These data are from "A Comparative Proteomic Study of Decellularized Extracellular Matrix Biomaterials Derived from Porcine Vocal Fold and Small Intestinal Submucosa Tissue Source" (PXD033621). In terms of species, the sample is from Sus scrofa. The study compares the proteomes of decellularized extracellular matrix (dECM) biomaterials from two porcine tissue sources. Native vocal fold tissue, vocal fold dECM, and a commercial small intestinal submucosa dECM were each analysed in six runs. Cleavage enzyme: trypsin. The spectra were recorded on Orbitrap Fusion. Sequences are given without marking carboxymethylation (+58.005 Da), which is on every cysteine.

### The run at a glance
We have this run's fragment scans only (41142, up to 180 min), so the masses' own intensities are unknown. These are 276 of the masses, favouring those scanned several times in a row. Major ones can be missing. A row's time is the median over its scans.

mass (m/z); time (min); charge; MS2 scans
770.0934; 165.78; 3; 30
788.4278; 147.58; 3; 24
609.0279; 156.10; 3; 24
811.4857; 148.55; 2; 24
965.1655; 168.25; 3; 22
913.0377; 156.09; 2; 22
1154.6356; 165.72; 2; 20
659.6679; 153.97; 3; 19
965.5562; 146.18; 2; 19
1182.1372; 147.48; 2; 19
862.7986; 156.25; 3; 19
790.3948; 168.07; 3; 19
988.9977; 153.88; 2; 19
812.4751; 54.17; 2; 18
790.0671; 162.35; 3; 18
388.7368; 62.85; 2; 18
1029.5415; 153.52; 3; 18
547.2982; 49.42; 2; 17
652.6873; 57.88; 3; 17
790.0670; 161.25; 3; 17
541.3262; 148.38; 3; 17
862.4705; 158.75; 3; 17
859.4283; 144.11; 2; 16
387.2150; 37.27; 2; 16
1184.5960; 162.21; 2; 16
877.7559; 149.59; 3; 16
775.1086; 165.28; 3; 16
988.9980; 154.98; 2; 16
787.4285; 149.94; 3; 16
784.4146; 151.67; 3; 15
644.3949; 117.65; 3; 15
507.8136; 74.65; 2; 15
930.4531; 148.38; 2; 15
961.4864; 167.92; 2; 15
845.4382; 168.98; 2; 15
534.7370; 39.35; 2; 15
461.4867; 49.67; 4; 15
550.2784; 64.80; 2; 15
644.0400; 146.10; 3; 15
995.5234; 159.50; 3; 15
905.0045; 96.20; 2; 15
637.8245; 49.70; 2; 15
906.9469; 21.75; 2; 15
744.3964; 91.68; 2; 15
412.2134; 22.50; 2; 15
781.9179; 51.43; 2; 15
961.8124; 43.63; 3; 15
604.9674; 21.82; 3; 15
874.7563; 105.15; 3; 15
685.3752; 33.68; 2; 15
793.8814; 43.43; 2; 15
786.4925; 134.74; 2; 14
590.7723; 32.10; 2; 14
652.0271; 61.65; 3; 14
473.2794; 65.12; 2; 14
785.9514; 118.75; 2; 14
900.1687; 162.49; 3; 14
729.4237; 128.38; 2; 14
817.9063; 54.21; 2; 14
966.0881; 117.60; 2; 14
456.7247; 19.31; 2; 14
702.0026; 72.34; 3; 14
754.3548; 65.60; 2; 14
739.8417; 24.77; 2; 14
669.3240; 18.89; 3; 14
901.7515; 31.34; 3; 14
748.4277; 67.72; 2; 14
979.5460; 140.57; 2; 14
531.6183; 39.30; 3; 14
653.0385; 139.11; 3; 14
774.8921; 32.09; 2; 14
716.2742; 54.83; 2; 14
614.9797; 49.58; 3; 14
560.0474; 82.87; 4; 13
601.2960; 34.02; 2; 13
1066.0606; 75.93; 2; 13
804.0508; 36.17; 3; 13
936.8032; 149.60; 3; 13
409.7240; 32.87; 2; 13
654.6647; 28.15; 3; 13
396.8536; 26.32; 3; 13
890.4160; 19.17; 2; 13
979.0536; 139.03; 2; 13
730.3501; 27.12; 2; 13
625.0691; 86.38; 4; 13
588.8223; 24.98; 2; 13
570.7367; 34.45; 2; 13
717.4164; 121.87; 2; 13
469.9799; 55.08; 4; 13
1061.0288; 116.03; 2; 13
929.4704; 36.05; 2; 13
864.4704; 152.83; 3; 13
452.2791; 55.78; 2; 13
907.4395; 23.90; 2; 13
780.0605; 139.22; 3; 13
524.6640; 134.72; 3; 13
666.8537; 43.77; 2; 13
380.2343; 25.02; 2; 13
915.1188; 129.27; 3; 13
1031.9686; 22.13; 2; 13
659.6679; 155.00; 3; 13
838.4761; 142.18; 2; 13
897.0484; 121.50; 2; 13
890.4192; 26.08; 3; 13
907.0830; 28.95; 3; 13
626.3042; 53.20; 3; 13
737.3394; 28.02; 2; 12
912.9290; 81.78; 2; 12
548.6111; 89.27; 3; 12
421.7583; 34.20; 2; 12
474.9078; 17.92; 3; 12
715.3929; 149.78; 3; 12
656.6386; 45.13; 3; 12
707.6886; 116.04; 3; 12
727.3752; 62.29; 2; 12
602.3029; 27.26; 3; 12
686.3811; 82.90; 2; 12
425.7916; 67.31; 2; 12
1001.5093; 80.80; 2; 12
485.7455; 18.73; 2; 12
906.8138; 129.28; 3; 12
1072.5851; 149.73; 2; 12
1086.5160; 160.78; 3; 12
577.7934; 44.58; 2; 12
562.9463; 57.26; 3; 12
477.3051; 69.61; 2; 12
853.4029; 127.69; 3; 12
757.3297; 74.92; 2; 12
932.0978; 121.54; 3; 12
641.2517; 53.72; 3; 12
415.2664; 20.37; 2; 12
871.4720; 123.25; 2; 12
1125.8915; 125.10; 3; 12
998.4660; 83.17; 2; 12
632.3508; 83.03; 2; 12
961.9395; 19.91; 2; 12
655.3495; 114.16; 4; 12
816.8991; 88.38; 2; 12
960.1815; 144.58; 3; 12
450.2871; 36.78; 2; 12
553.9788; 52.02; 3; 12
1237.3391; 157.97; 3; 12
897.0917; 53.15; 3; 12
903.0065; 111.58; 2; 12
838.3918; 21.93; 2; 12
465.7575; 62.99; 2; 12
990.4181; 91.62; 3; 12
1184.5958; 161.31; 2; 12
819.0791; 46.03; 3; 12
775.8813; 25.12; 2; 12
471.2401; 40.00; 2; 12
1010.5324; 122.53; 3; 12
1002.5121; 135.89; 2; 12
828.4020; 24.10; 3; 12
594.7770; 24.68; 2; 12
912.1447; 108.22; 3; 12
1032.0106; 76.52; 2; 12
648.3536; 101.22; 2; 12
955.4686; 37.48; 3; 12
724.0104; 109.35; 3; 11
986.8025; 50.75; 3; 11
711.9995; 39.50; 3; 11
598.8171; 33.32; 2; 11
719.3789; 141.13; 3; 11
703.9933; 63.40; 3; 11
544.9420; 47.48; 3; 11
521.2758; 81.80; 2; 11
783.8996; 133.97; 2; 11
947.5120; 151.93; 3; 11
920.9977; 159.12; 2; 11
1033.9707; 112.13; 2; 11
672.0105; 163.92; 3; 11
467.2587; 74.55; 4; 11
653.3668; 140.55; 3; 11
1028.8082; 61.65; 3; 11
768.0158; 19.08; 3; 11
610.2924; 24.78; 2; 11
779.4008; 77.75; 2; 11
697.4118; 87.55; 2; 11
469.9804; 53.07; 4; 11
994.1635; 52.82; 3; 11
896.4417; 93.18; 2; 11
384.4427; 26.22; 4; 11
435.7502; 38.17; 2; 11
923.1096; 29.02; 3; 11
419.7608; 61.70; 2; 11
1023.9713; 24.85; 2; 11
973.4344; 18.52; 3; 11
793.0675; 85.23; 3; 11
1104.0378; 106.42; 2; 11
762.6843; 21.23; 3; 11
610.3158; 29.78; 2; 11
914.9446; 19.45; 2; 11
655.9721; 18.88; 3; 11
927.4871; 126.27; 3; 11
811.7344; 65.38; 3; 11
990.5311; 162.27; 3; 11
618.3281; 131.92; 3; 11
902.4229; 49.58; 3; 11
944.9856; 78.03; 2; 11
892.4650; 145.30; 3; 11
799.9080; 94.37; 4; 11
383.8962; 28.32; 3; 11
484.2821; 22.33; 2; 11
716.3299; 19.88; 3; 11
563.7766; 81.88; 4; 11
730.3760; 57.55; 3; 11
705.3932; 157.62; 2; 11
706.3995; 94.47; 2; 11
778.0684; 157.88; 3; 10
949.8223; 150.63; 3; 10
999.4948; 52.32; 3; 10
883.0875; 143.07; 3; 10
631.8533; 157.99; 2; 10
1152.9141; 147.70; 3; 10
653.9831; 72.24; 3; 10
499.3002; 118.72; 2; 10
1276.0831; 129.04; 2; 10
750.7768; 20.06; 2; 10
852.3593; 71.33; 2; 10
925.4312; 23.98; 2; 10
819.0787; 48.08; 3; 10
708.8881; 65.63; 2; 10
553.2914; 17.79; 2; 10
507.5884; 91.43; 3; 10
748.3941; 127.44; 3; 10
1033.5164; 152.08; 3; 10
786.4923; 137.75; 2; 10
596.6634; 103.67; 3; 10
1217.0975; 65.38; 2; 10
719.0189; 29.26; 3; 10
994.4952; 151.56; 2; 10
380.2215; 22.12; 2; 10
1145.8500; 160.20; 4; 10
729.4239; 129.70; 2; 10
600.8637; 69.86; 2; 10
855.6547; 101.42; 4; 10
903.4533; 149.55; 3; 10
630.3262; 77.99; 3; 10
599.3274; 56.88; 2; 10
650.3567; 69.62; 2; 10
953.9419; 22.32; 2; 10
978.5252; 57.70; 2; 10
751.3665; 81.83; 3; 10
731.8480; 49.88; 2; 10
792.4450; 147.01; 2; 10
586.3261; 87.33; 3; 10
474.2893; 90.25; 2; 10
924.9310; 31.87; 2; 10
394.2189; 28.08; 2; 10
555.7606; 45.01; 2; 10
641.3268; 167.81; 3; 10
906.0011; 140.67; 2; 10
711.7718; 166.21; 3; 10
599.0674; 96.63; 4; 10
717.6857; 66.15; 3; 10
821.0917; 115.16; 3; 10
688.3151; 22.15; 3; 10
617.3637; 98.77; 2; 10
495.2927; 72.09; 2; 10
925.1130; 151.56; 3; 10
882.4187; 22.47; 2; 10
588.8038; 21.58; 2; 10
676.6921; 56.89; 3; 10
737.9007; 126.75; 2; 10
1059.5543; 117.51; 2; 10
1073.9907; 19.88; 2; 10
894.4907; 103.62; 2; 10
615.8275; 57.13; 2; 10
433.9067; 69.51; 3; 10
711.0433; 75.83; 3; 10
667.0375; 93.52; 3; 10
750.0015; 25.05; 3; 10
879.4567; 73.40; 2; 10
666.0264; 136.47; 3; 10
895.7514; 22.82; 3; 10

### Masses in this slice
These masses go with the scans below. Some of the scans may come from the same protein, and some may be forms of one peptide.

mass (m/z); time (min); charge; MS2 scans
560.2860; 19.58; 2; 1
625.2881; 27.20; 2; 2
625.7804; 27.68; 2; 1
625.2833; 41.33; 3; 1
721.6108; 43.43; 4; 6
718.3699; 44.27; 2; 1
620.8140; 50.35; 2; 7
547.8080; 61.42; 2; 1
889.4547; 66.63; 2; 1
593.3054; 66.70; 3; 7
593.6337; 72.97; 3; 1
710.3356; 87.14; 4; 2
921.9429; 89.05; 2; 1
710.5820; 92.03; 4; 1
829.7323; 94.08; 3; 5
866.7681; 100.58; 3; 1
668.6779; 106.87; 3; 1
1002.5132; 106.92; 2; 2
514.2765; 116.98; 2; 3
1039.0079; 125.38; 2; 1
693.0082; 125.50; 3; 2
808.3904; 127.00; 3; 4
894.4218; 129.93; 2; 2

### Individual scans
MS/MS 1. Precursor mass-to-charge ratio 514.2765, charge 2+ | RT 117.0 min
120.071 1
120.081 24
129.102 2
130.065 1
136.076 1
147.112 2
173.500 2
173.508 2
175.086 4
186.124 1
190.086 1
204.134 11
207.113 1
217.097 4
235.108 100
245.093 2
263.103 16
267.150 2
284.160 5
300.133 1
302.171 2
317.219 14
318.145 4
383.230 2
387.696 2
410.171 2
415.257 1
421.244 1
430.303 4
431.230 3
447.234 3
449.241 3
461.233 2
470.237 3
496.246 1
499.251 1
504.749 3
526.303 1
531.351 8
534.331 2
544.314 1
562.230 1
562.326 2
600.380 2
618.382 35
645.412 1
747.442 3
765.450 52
Leading candidate: DFFSTILGK - 99%
Peak annotations:
immonium F	120.081
y(1)-18	129.102
y(1)	147.112
y(2)-18	186.124
y(2)	204.134
a(2)	235.108
b(2)-18	245.093
b(2)	263.103
int(STI-18)	284.160
int(STI)	302.171
y(3)	317.219
y(7)^2	383.230
b(3)	410.171
int(STIL)	415.257
y(4)	430.303
int(FSTI)	449.241
y(5)	531.351
y(6)	618.382
y(7)-18	747.442
y(7)	765.450

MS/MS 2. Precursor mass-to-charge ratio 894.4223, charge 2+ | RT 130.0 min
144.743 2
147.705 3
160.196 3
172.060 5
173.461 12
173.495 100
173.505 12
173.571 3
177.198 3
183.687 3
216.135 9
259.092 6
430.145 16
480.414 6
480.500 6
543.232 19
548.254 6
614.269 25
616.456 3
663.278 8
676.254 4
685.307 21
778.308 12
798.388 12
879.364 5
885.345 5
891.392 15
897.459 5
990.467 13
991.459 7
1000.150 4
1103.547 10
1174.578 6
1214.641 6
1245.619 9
Leading candidate: GARCPRTPSSCRPAGR - 45%
Peak annotations:
b(5)	543.232
y(8)	891.392
y(11)	1245.619

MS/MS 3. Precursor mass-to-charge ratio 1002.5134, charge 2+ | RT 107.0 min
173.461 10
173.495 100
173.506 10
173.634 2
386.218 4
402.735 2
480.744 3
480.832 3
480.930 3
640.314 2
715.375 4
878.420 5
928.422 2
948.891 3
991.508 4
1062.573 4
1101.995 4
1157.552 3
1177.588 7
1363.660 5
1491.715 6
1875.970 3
Leading candidate: GLTIQQWDALYTDLPNR - 99%
Peak annotations:
y(3)	386.218
y(6)	715.375
y(7)	878.420
y(8)	991.508
y(9)	1062.573
y(10)	1177.588
y(11)	1363.660
y(12)	1491.715

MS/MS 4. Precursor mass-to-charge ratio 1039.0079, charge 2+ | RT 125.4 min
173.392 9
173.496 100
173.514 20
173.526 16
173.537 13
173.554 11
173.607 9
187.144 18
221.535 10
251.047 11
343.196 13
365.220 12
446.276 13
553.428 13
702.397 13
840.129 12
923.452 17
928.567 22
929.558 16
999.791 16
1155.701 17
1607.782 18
Leading candidate: TIQQCCENILLNAAWLK - 90%
Peak annotations:
a(2)	187.144
b(3)	343.196
y(3)	446.276
y(6)	702.397
y(8)	928.567
y(10)	1155.701

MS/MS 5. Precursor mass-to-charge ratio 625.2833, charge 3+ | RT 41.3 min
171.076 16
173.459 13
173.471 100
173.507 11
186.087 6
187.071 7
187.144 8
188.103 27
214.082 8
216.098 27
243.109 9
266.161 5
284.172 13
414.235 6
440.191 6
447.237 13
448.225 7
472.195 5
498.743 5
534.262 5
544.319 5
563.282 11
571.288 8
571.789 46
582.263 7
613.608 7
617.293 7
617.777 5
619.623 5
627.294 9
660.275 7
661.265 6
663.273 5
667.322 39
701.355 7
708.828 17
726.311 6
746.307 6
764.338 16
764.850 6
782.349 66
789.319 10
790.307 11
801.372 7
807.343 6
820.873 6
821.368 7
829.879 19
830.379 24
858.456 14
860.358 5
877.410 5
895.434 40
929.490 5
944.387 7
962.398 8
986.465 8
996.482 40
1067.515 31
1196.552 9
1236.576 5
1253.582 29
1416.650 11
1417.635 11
Leading candidate: NTGGQYGEATIDGYYHK - 99%
Peak annotations:
int(GQ)	186.087
int(GE)	187.071
a(2)	188.103
b(2)	216.098
int(GGQ)	243.109
y(2)-18	266.161
y(2)	284.172
b(5)-18	440.191
y(3)	447.237
y(7)^2	448.225
y(8)^2	498.743
y(9)^2	534.262
y(11)^2	627.294
b(7)-18	660.275
b(7)-17	661.265
y(5)	667.322
y(12)^2	708.828
y(6)-18	764.338
y(6)	782.349
b(8)-18	789.319
b(8)-17	790.307
y(14)^2	801.372
y(15)-18^2	820.873
y(15)-17^2	821.368
y(15)^2	829.879
y(15)^2 iso1	830.379
b(9)-18	860.358
y(7)	895.434
b(10)-17	962.398
y(8)	996.482
y(9)	1067.515
y(10)	1196.552
y(11)	1253.582
y(12)	1416.650

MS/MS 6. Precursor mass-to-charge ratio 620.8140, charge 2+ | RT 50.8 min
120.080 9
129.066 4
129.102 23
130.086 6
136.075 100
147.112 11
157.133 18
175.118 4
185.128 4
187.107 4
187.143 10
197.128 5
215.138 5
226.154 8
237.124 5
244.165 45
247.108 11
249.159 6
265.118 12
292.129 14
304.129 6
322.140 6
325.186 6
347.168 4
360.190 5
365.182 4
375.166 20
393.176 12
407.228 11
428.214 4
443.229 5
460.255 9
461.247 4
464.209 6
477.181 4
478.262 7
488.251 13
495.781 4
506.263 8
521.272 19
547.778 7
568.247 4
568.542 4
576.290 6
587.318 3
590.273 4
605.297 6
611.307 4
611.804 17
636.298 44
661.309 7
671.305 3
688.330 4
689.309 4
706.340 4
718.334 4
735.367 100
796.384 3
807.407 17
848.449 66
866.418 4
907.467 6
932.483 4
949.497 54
Leading candidate: AGYTLVDNYPK - 99%
Peak annotations:
b(2)	129.066
y(1)-18	129.102
y(1)-17	130.086
immonium Y	136.075
y(1)	147.112
int(TL-28)	187.143
int(TL-18)	197.128
int(TL)	215.138
y(2)-18	226.154
int(YT-28)	237.124
y(2)	244.165
int(YT-18)	247.108
int(YT)	265.118
b(3)	292.129
int(GYT-18)	304.129
int(GYT)	322.140
a(4)	365.182
b(4)-18	375.166
b(4)	393.176
y(3)	407.228
a(5)	478.262
b(5)-18	488.251
b(5)	506.263
y(4)	521.272
y(9)-18^2	547.778
y(10)-18^2	576.290
b(6)-18	587.318
p-18^2	611.804
y(5)	636.298
y(6)-17	718.334
y(6)	735.367
y(7)	848.449
y(8)	949.497

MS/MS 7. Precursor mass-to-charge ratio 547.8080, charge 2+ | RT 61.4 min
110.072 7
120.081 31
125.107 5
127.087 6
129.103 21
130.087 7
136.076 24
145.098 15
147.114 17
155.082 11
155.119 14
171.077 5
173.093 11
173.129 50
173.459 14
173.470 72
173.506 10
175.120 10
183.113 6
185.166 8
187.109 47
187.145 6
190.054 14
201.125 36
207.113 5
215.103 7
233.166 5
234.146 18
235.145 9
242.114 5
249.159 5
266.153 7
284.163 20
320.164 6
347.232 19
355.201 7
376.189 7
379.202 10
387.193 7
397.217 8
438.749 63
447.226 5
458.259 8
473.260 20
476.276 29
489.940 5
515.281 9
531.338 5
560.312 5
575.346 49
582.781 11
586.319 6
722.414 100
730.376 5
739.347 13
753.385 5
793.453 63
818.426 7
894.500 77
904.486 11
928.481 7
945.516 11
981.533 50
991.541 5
Leading candidate: LSTAFVELSK - 99%
Peak annotations:
immonium F	120.081
y(1)-18	129.103
y(1)-17	130.087
int(TA-28)	145.098
y(1)	147.114
int(TA-18)	155.082
int(TA)	173.093
a(2)	173.129
b(2)-18	183.113
b(2)	201.125
y(2)	234.146
b(3)-18	284.163
int(TAF)	320.164
y(3)	347.232
b(4)-18	355.201
int(FVE)	376.189
y(8)-18^2	438.749
int(AFVE)	447.226
y(4)	476.276
y(5)	575.346
y(6)	722.414
b(7)-18	730.376
y(7)	793.453
y(8)	894.500
y(9)	981.533

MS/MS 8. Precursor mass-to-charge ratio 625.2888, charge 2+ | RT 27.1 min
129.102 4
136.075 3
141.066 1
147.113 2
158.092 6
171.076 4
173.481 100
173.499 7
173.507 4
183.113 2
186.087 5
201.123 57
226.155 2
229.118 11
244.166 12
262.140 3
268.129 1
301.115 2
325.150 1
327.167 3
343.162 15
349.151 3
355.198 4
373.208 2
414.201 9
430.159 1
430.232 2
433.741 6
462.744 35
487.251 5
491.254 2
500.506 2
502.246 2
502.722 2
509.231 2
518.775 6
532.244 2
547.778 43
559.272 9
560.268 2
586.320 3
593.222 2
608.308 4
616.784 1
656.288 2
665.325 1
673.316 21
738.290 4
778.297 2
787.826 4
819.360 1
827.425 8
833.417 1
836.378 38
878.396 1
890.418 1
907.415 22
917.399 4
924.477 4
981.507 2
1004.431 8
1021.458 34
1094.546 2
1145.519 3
Leading candidate: DINAYNGEEPK - 99%
Peak annotations:
y(1)-18	129.102
immonium Y	136.075
y(1)	147.113
int(NA-28)	158.092
int(NA)	186.087
a(2)	201.123
y(2)-18	226.155
b(2)	229.118
y(2)	244.166
int(NGE)	301.115
b(3)-18	325.150
b(3)	343.162
int(NAY)	349.151
y(3)-18	355.198
y(3)	373.208
b(4)	414.201
int(NGEE)	430.159
y(4)	502.246
y(9)-17^2	502.722
y(5)	559.272
y(6)-17	656.288
y(6)	673.316
y(7)	836.378
y(8)	907.415
y(9)-17	1004.431
y(9)	1021.458

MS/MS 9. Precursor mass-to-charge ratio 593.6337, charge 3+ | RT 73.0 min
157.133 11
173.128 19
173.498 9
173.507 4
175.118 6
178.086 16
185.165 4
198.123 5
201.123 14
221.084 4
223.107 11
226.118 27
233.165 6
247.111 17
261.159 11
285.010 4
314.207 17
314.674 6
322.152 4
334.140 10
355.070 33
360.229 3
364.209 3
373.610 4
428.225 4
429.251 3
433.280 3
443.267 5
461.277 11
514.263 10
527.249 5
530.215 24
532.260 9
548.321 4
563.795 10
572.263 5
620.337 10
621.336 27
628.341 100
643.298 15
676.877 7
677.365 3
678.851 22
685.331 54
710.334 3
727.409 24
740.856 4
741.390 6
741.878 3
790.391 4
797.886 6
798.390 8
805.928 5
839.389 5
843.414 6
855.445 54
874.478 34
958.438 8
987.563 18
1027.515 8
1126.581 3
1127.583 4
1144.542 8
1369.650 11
Leading candidate: ALPQPQSVN(deam)SLLGCHR - 99%
Peak annotations:
a(2)	157.133
y(1)	175.118
y(5)^2	322.152
y(4)	530.215
y(14)^3	532.260
y(5)	643.298
y(12)^2	685.331
y(14)^2	797.886
y(14)^2 iso1	798.390
y(7)	843.414
y(8)	958.438
y(10)	1144.542
y(12)	1369.650

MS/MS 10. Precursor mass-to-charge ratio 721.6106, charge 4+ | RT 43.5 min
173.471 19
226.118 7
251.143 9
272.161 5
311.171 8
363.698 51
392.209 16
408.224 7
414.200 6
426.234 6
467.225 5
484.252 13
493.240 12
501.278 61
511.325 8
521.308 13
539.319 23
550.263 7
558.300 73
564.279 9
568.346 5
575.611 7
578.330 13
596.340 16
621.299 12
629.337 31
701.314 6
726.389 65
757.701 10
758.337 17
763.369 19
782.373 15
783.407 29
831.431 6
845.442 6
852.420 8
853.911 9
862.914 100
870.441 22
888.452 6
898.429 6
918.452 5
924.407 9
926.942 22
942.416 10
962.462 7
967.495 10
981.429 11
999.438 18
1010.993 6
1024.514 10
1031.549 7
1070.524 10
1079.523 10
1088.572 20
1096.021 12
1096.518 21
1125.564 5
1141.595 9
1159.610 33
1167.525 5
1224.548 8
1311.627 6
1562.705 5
Leading candidate: (pyro)-QVQQELQELEM(ox)QIQQLSSELQAQR - 65%
Peak annotations:
a(3)	311.171
y(6)-18^2	363.698
b(4)	467.225
y(6)-18	726.389
y(7)	831.431
y(8)	918.452
y(9)	1031.549
b(9)	1079.523
y(10)-18	1141.595
y(10)	1159.610

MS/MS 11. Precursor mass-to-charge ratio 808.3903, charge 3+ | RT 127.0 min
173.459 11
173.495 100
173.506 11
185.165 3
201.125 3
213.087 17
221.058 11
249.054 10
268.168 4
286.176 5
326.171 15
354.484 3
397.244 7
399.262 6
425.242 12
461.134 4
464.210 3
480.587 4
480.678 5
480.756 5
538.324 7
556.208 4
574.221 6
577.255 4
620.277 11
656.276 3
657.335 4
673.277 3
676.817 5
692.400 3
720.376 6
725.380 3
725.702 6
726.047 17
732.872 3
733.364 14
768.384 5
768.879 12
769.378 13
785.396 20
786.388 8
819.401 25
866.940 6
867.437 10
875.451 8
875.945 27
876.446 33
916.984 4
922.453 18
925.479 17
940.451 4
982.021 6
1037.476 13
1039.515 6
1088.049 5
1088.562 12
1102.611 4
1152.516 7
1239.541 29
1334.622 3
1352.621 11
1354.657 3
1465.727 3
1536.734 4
Leading candidate: CSPDLVLTALLSDN(deam)HGATYAFR - 98%
Peak annotations:
int(LS)	201.125
int(PD)	213.087
a(2)	221.058
b(2)	249.054
int(LTA-18)	268.168
int(LTA)	286.176
int(PDL)	326.171
int(LTAL)	399.262
int(PDLV)	425.242
b(4)	461.134
int(PDLVL)	538.324
b(5)-18	556.208
b(5)	574.221
y(11)^2	620.277
y(5)	657.335
b(6)	673.277
y(12)^2	676.817
y(13)^2	733.364
y(14)^2	768.879
y(14)^2 iso1	769.378
y(7)	785.396
y(15)^2	819.401
y(16)-18^2	866.940
y(16)-17^2	867.437
y(16)^2	875.945
y(16)^2 iso1	876.446
y(8)	922.453
y(17)^2	925.479
b(9)-18	940.451
y(18)^2	982.021
y(9)	1037.476
y(19)^2	1039.515
y(20)^2	1088.049
y(10)	1152.516
y(11)	1239.541
y(12)-18	1334.622
y(12)	1352.621
y(13)	1465.727
y(14)	1536.734

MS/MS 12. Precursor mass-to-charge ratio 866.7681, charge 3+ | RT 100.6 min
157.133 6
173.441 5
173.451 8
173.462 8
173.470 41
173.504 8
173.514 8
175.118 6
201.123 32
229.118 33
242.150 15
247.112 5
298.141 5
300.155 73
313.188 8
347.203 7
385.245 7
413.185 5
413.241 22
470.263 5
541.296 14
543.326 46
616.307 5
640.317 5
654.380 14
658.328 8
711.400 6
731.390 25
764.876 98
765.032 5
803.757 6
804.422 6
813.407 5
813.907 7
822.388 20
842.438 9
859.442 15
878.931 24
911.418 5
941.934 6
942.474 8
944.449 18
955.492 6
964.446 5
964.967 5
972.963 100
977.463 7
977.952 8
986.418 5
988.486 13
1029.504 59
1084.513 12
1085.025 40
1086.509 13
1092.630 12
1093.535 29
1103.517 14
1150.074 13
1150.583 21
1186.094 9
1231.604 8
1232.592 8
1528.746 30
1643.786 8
Leading candidate: DLAIQLGMLDPAEKDEQGMPVTAR - 99%
Peak annotations:
y(1)	175.118
a(2)	201.123
b(2)	229.118
int(IQ)	242.150
int(PAE)	298.141
b(3)	300.155
int(AIQ)	313.188
y(3)	347.203
a(4)	385.245
b(4)	413.241
b(5)	541.296
y(5)	543.326
y(11)^2	616.307
b(6)	654.380
b(7)	711.400
y(7)	731.390
y(14)^2	764.876
y(15)^2	822.388
b(8)	842.438
y(8)	859.442
y(16)^2	878.931
y(17)^2	944.449
y(18)-17^2	964.446
y(18)^2	972.963
y(9)	988.486
y(19)^2	1029.504
y(20)-18^2	1084.513
y(20)-17^2	1085.025
y(20)^2	1093.535
y(10)	1103.517
y(21)^2	1150.074
b(11)-17	1150.583
y(11)	1231.604
y(14)	1528.746
y(15)	1643.786

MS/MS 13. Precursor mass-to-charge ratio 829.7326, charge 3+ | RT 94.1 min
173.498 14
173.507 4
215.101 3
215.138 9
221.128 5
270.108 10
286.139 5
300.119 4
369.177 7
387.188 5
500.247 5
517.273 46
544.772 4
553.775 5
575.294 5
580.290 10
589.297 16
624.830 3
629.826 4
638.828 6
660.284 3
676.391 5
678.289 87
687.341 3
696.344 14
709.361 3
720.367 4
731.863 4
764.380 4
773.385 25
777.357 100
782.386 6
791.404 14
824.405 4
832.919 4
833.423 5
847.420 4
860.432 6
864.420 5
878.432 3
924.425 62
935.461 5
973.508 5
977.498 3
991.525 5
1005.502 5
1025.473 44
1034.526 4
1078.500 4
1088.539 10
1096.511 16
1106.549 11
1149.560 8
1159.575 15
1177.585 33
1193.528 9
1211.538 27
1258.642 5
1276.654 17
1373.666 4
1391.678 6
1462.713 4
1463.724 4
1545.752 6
Leading candidate: ELGSPHGISLDAVDATFVCPGTSR - 99%
Peak annotations:
int(VD)	215.101
a(2)	215.138
int(DAV)	286.139
b(4)-18	369.177
b(4)	387.188
y(5)-17	500.247
y(5)	517.273
b(11)-18^2	544.772
b(11)^2	553.775
b(12)-18^2	580.290
b(12)^2	589.297
b(13)-18^2	629.826
b(13)^2	638.828
y(6)-18	660.284
y(6)	678.289
b(14)-18^2	687.341
b(14)^2	696.344
b(15)^2	731.863
y(7)	777.357
b(16)^2	782.386
b(8)	791.404
b(9)-18	860.432
b(9)	878.432
y(8)	924.425
b(10)-18	973.508
b(10)	991.525
y(9)	1025.473
y(10)-18	1078.500
b(11)-18	1088.539
y(10)	1096.511
b(11)	1106.549
b(12)-18	1159.575
b(12)	1177.585
y(11)-18	1193.528
y(11)	1211.538
b(13)-18	1258.642
b(13)	1276.654
b(14)-18	1373.666
b(14)	1391.678
b(15)	1462.713
b(15) iso1	1463.724
b(16)-18	1545.752

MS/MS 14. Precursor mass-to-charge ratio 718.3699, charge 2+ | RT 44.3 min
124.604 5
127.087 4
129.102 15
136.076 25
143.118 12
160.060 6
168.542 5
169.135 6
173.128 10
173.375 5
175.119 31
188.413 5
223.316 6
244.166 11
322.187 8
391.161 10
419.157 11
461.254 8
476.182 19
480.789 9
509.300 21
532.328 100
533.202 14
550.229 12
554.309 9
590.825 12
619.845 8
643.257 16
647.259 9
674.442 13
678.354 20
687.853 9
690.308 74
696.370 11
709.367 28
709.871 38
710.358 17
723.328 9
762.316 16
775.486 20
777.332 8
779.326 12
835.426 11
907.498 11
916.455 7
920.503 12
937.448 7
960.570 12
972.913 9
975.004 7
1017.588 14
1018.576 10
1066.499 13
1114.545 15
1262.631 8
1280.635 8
Leading candidate: not identified

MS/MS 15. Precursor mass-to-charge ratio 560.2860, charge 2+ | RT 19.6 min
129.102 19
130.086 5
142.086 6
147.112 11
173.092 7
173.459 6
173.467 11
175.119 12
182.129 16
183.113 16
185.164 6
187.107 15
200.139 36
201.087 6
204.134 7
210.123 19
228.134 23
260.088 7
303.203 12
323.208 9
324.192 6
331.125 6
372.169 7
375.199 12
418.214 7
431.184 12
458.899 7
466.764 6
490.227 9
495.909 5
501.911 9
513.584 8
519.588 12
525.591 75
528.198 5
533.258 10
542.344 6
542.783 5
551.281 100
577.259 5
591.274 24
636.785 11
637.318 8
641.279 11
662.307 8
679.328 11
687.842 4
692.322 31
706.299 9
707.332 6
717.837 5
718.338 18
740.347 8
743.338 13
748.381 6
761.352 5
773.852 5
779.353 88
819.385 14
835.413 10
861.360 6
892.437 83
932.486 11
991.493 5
Leading candidate: QVISTTDAER - 99%
Peak annotations:
int(AE-28)	173.092
y(1)	175.119
a(2)	200.139
int(AE)	201.087
b(2)-18	210.123
b(2)	228.134
b(3)-18	323.208
b(3)-17	324.192
y(3)	375.199
y(4)	490.227
p-18^2	551.281
y(5)	591.274
y(6)	692.322
y(7)	779.353
y(8)	892.437

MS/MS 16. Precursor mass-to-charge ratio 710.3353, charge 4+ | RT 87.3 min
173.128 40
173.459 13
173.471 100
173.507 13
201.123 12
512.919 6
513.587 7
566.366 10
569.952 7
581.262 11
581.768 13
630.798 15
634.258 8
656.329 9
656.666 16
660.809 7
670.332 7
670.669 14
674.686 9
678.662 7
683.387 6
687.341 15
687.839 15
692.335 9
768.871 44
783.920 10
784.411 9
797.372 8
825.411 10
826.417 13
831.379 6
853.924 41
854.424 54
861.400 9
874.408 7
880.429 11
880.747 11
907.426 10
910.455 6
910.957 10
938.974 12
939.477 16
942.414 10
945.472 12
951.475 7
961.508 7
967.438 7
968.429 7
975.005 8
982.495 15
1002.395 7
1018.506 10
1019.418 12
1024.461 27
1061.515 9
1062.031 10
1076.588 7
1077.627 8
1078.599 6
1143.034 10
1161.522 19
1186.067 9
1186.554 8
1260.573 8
Leading candidate: SLGPNSCSASGLGLYIVHGPHVYCYK - 99%
Peak annotations:
a(2)	173.128
b(2)	201.123
y(12)^3	512.919
y(9)^2	581.262
y(9)^2 iso1	581.768
y(10)^2	630.798
y(4)	634.258
y(11)^2	687.341
y(11)^2 iso1	687.839
y(12)^2	768.871
y(13)^2	825.411
y(14)^2	853.924
y(14)^2 iso1	854.424
y(15)^2	910.455
y(15)^2 iso1	910.957
y(16)^2	938.974
y(16)^2 iso1	939.477
y(7)	967.438
y(17)^2	982.495
b(11)-17	1002.395
b(11)	1019.418
y(8)	1024.461
y(19)^2	1061.515
y(9)	1161.522
y(10)	1260.573

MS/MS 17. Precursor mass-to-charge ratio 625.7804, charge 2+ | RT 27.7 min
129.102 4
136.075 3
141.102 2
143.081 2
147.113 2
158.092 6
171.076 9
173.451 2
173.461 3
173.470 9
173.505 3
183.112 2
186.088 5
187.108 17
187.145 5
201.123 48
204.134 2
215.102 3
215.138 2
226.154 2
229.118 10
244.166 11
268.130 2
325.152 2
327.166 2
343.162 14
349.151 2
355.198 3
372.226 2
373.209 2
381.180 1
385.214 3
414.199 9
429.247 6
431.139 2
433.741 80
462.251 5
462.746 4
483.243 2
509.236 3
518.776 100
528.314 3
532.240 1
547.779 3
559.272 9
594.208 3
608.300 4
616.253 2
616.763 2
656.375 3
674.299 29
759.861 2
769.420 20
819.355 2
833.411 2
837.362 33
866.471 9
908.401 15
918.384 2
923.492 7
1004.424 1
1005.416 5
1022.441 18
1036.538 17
Against scan 8, the neutral mass is about 0.98 Da heavier. The peaks in common include that scan's b(2), b(3), b(4), y(1), y(2), y(3) and y(5). Moved by the same mass: that scan's y(6) to 674.299, y(7) to 837.362, y(8) to 908.401, y(9) to 1022.441.
Leading candidate: DINAYN(deam)GEEPK - 99%
Peak annotations:
y(1)-18	129.102
immonium Y	136.075
y(1)	147.113
a(2)	201.123
y(2)-18	226.154
b(2)	229.118
y(2)	244.166
b(3)-18	325.152
b(3)	343.162
int(NAY)	349.151
y(3)-18	355.198
y(3)	373.209
b(4)	414.199
int(N(deam)GEE)	431.139
y(5)	559.272
y(6)	674.299
y(7)-18	819.355
y(7)	837.362
y(8)	908.401
y(9)-18	1004.424
y(9)-17	1005.416
y(9)	1022.441

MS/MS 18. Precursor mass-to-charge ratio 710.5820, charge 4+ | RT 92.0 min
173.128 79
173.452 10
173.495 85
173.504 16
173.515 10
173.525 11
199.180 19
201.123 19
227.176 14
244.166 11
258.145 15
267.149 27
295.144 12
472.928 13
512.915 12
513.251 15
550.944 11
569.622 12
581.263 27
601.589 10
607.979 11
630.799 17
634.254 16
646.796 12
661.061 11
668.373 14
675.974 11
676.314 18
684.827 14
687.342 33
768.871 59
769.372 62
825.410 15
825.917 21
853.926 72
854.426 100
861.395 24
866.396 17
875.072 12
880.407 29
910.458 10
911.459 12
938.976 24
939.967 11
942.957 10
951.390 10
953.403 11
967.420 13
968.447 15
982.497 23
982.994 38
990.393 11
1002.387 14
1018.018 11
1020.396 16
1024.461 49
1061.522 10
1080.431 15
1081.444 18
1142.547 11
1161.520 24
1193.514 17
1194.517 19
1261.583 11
Relative to scan 16, this peptide measures about 0.99 Da heavier. The peaks in common include scan 16's y(12)^2, y(12)^3, y(13)^2, y(14)^2, y(15)^2, y(16)^2, y(17)^2 and y(19)^2. Moved by the same mass: scan 16's b(11) to 1020.396.
Leading candidate: SLGPN(deam)SCSASGLGLYIVHGPHVYCYK - 95%
Peak annotations:
a(2)	173.128
b(2)	201.123
b(3)	258.145
y(12)^3	512.915
y(12)^3 iso1	513.251
y(14)^3	569.622
y(9)^2	581.263
y(10)^2	630.799
y(4)	634.254
y(11)^2	687.342
y(12)^2	768.871
y(12)^2 iso1	769.372
y(13)^2	825.410
y(13)^2 iso1	825.917
y(14)^2	853.926
y(14)^2 iso1	854.426
y(23)^3	861.395
y(24)^3	880.407
y(15)^2	910.458
y(16)^2	938.976
y(7)	967.420
y(17)^2	982.497
y(17)^2 iso1	982.994
b(11)-18	1002.387
y(18)^2	1018.018
b(11)	1020.396
y(8)	1024.461
y(19)^2	1061.522
y(9)	1161.520

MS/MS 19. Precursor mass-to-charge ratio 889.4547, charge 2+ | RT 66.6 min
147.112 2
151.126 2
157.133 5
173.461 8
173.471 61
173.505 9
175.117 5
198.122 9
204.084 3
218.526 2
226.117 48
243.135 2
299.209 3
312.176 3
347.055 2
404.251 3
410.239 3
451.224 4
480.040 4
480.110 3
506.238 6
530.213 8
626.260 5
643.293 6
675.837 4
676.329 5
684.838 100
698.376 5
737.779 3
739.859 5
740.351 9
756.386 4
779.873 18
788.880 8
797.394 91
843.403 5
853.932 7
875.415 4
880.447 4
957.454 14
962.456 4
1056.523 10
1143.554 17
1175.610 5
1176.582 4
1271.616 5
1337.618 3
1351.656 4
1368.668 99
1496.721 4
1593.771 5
Compared with scan 9, this peptide measures about 0.98 Da lighter. Recurring here: that scan's y(1), y(4), y(5) and y(7). Moved by the same mass, divided by the ion's charge: scan 9's y(8) to 957.454, y(10) to 1143.554, y(12) to 1368.668, y(12)^2 to 684.838, y(14)^2 to 797.394.
Leading candidate: ALPQPQSVNSLLGCHR - 99%
Peak annotations:
a(2)	157.133
y(1)	175.117
int(PQ-28)	198.122
int(PQ)	226.117
y(2)	312.176
b(4)	410.239
y(4)	530.213
y(5)-17	626.260
y(5)	643.293
y(12)-18^2	675.837
y(12)-17^2	676.329
y(12)^2	684.838
y(13)-18^2	739.859
y(13)-17^2	740.351
y(6)	756.386
y(14)-17^2	788.880
y(14)^2	797.394
y(7)	843.403
y(15)^2	853.932
p-18^2	880.447
y(8)	957.454
y(9)	1056.523
y(10)	1143.554
y(11)	1271.616
y(12)-17	1351.656
y(12)	1368.668
y(13)	1496.721
y(14)	1593.771

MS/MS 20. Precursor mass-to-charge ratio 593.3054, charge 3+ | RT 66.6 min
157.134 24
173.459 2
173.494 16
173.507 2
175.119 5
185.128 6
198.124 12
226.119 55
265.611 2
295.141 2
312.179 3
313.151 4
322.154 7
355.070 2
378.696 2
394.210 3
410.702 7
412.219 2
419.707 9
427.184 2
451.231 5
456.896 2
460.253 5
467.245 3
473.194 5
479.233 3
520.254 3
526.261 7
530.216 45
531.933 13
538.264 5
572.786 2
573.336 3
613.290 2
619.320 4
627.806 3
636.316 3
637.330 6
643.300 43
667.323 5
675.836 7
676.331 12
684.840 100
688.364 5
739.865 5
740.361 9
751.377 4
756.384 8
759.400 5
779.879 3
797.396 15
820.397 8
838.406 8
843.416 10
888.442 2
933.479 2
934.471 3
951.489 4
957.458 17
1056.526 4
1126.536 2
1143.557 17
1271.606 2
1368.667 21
The same neutral mass as scan 19, in a different charge state and at about the same time. Recurring here: scan 19's y(6), y(7), y(8), y(9), y(10), y(12), y(12)^2 and y(14)^2.
Leading candidate: ALPQPQSVNSLLGCHR - 99%
Peak annotations:
a(2)	157.134
y(1)	175.119
b(2)	185.128
int(PQ-28)	198.124
int(PQ)	226.119
y(4)^2	265.611
int(PQS-18)	295.141
y(2)	312.179
int(PQS)	313.151
y(5)^2	322.154
y(6)^2	378.696
int(PQSV)	412.219
int(PQPQ)	451.231
y(3)	473.194
y(8)^2	479.233
y(9)-17^2	520.254
int(PQSVN)	526.261
y(4)	530.216
y(14)^3	531.933
int(PQPQS)	538.264
y(11)-17^2	627.806
y(11)^2	636.316
int(PQPQSV)	637.330
y(5)	643.300
y(12)-18^2	675.836
y(12)-17^2	676.331
y(12)^2	684.840
y(13)-18^2	739.865
y(13)-17^2	740.361
y(6)	756.384
y(14)^2	797.396
y(7)	843.416
y(8)	957.458
y(9)	1056.526
y(10)-17	1126.536
y(10)	1143.557
y(12)	1368.667

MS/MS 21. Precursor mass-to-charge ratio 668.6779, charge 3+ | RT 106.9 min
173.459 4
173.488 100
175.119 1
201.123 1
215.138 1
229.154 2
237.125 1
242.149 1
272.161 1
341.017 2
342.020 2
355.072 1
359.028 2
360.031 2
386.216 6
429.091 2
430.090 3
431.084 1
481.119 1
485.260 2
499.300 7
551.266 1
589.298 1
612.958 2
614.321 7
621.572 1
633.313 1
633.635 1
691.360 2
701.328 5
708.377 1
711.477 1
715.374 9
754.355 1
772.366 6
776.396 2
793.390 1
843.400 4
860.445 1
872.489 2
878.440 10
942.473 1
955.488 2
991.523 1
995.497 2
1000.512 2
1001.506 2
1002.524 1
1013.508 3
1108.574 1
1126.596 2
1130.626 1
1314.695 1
The same neutral mass as scan 3, at another charge and at about the same time. Shared peaks include that scan's y(3), y(6), y(7) and y(8).
Leading candidate: GLTIQQWDALYTDLPNR - 99%
Peak annotations:
y(1)	175.119
b(3)	272.161
y(3)	386.216
y(4)	499.300
y(10)^2	589.298
y(5)	614.321
y(6)	715.374
y(7)	878.440
b(8)	942.473
y(8)	991.523
b(9)-18	995.497
b(9)	1013.508
b(10)-18	1108.574
b(10)	1126.596

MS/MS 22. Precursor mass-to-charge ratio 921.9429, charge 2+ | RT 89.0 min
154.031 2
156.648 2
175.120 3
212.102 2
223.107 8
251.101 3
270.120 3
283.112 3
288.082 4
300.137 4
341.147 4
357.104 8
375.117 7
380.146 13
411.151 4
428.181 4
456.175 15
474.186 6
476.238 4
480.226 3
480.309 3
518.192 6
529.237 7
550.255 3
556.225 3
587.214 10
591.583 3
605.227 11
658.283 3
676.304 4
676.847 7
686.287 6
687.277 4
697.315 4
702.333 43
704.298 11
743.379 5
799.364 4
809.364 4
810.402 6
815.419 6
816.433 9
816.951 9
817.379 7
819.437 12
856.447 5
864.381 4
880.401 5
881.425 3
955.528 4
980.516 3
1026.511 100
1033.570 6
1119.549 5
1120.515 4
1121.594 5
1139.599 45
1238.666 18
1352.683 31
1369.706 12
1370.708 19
Leading candidate: N(deam)GDSVMVLPNIPEEEAK - 98%
Peak annotations:
int(PN)	212.102
b(3)	288.082
b(4)-18	357.104
b(4)	375.117
b(5)-18	456.175
b(5)	474.186
y(4)	476.238
int(PEEEA)	556.225
b(6)-18	587.214
b(6)	605.227
a(7)	676.304
y(12)-17^2	676.847
b(7)-18	686.287
y(6)	702.333
b(7)	704.298
b(8)-18	799.364
y(7)	815.419
b(8)	817.379
y(9)	1026.511
y(10)-18	1121.594
y(10)	1139.599
y(11)	1238.666
y(12)-17	1352.683
y(12)	1369.706
y(12) iso1	1370.708

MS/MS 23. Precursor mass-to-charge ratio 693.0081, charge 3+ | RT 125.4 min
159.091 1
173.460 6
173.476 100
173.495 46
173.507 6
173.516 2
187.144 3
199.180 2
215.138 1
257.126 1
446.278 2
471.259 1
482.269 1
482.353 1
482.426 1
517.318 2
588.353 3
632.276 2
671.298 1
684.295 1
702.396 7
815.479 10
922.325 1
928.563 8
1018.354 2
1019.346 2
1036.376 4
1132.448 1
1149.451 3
Same neutral mass as scan 4, at another charge and at about the same time. Recurring here: that scan's y(3), y(6) and y(8).
Leading candidate: TIQQCCENILLNAAWLK - 99%
Peak annotations:
immonium W	159.091
a(2)	187.144
b(2)	215.138
int(NAA)	257.126
y(3)	446.278
b(4)	471.259
y(4)	517.318
y(5)	588.353
b(5)	632.276
y(6)	702.396
y(7)	815.479
b(7)	922.325
y(8)	928.563
b(8)-18	1018.354
b(8)-17	1019.346
b(8)	1036.376
b(9)	1149.451

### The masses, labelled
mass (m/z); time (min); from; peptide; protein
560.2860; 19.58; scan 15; QVISTTDAER; PGM3
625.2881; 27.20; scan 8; DINAYNGEEPK; PRDX6
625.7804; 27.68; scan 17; DINAYN(deam)GEEPK; PRDX6
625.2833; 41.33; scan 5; NTGGQYGEATIDGYYHK; PGM3
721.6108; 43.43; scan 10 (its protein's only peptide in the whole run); (pyro)-QVQQELQELEM(ox)QIQQLSSELQAQR (uncertain); SFI1, if the peptide is right (rests on one peptide)
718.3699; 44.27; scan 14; unknown; -
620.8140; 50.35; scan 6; AGYTLVDNYPK; HPX
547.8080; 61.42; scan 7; LSTAFVELSK; PGM3
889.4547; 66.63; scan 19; ALPQPQSVNSLLGCHR; HPX
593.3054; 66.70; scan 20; ALPQPQSVNSLLGCHR; HPX
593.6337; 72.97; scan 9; ALPQPQSVN(deam)SLLGCHR; HPX
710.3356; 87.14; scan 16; SLGPNSCSASGLGLYIVHGPHVYCYK; HPX
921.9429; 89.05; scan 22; N(deam)GDSVMVLPNIPEEEAK; PRDX6
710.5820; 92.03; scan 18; SLGPN(deam)SCSASGLGLYIVHGPHVYCYK; HPX
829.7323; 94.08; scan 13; ELGSPHGISLDAVDATFVCPGTSR; HPX
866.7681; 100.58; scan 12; DLAIQLGMLDPAEKDEQGMPVTAR; PRDX6
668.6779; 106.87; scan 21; GLTIQQWDALYTDLPNR; PGM3
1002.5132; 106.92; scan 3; GLTIQQWDALYTDLPNR; PGM3
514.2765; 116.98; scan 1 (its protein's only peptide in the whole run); DFFSTILGK; Glutathione S-transferase kappa 1 (A0A480THA1) (rests on one peptide)
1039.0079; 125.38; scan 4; TIQQCCENILLNAAWLK; NPEPPS
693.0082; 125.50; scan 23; TIQQCCENILLNAAWLK; NPEPPS
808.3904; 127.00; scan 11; CSPDLVLTALLSDN(deam)HGATYAFR; HPX
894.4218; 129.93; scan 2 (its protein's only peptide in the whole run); GARCPRTPSSCRPAGR (only a guess); HMGB2, if the peptide is right (rests on one peptide)

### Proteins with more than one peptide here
- Scans 3, 5, 7, 15 and 21: 4 peptides of Phosphoacetylglucosamine mutase (PGM3, F1RQM2). These scans cover residues 170-196, 434-450 and 460-469 of its 542 residues.
- Scans 6, 9, 11, 13, 16, 18, 19 and 20: 5 peptides of Hemopexin (HPX, P50828). These scans cover residues 250-271, 326-336, 341-364, 405-430 and 440-455 of its 459 residues.
- Scans 8, 12, 17 and 22: 3 peptides of Peroxiredoxin-6 (PRDX6, Q9TSX9). These scans cover residues 85-95, 109-132 and 183-199 of its 224 residues.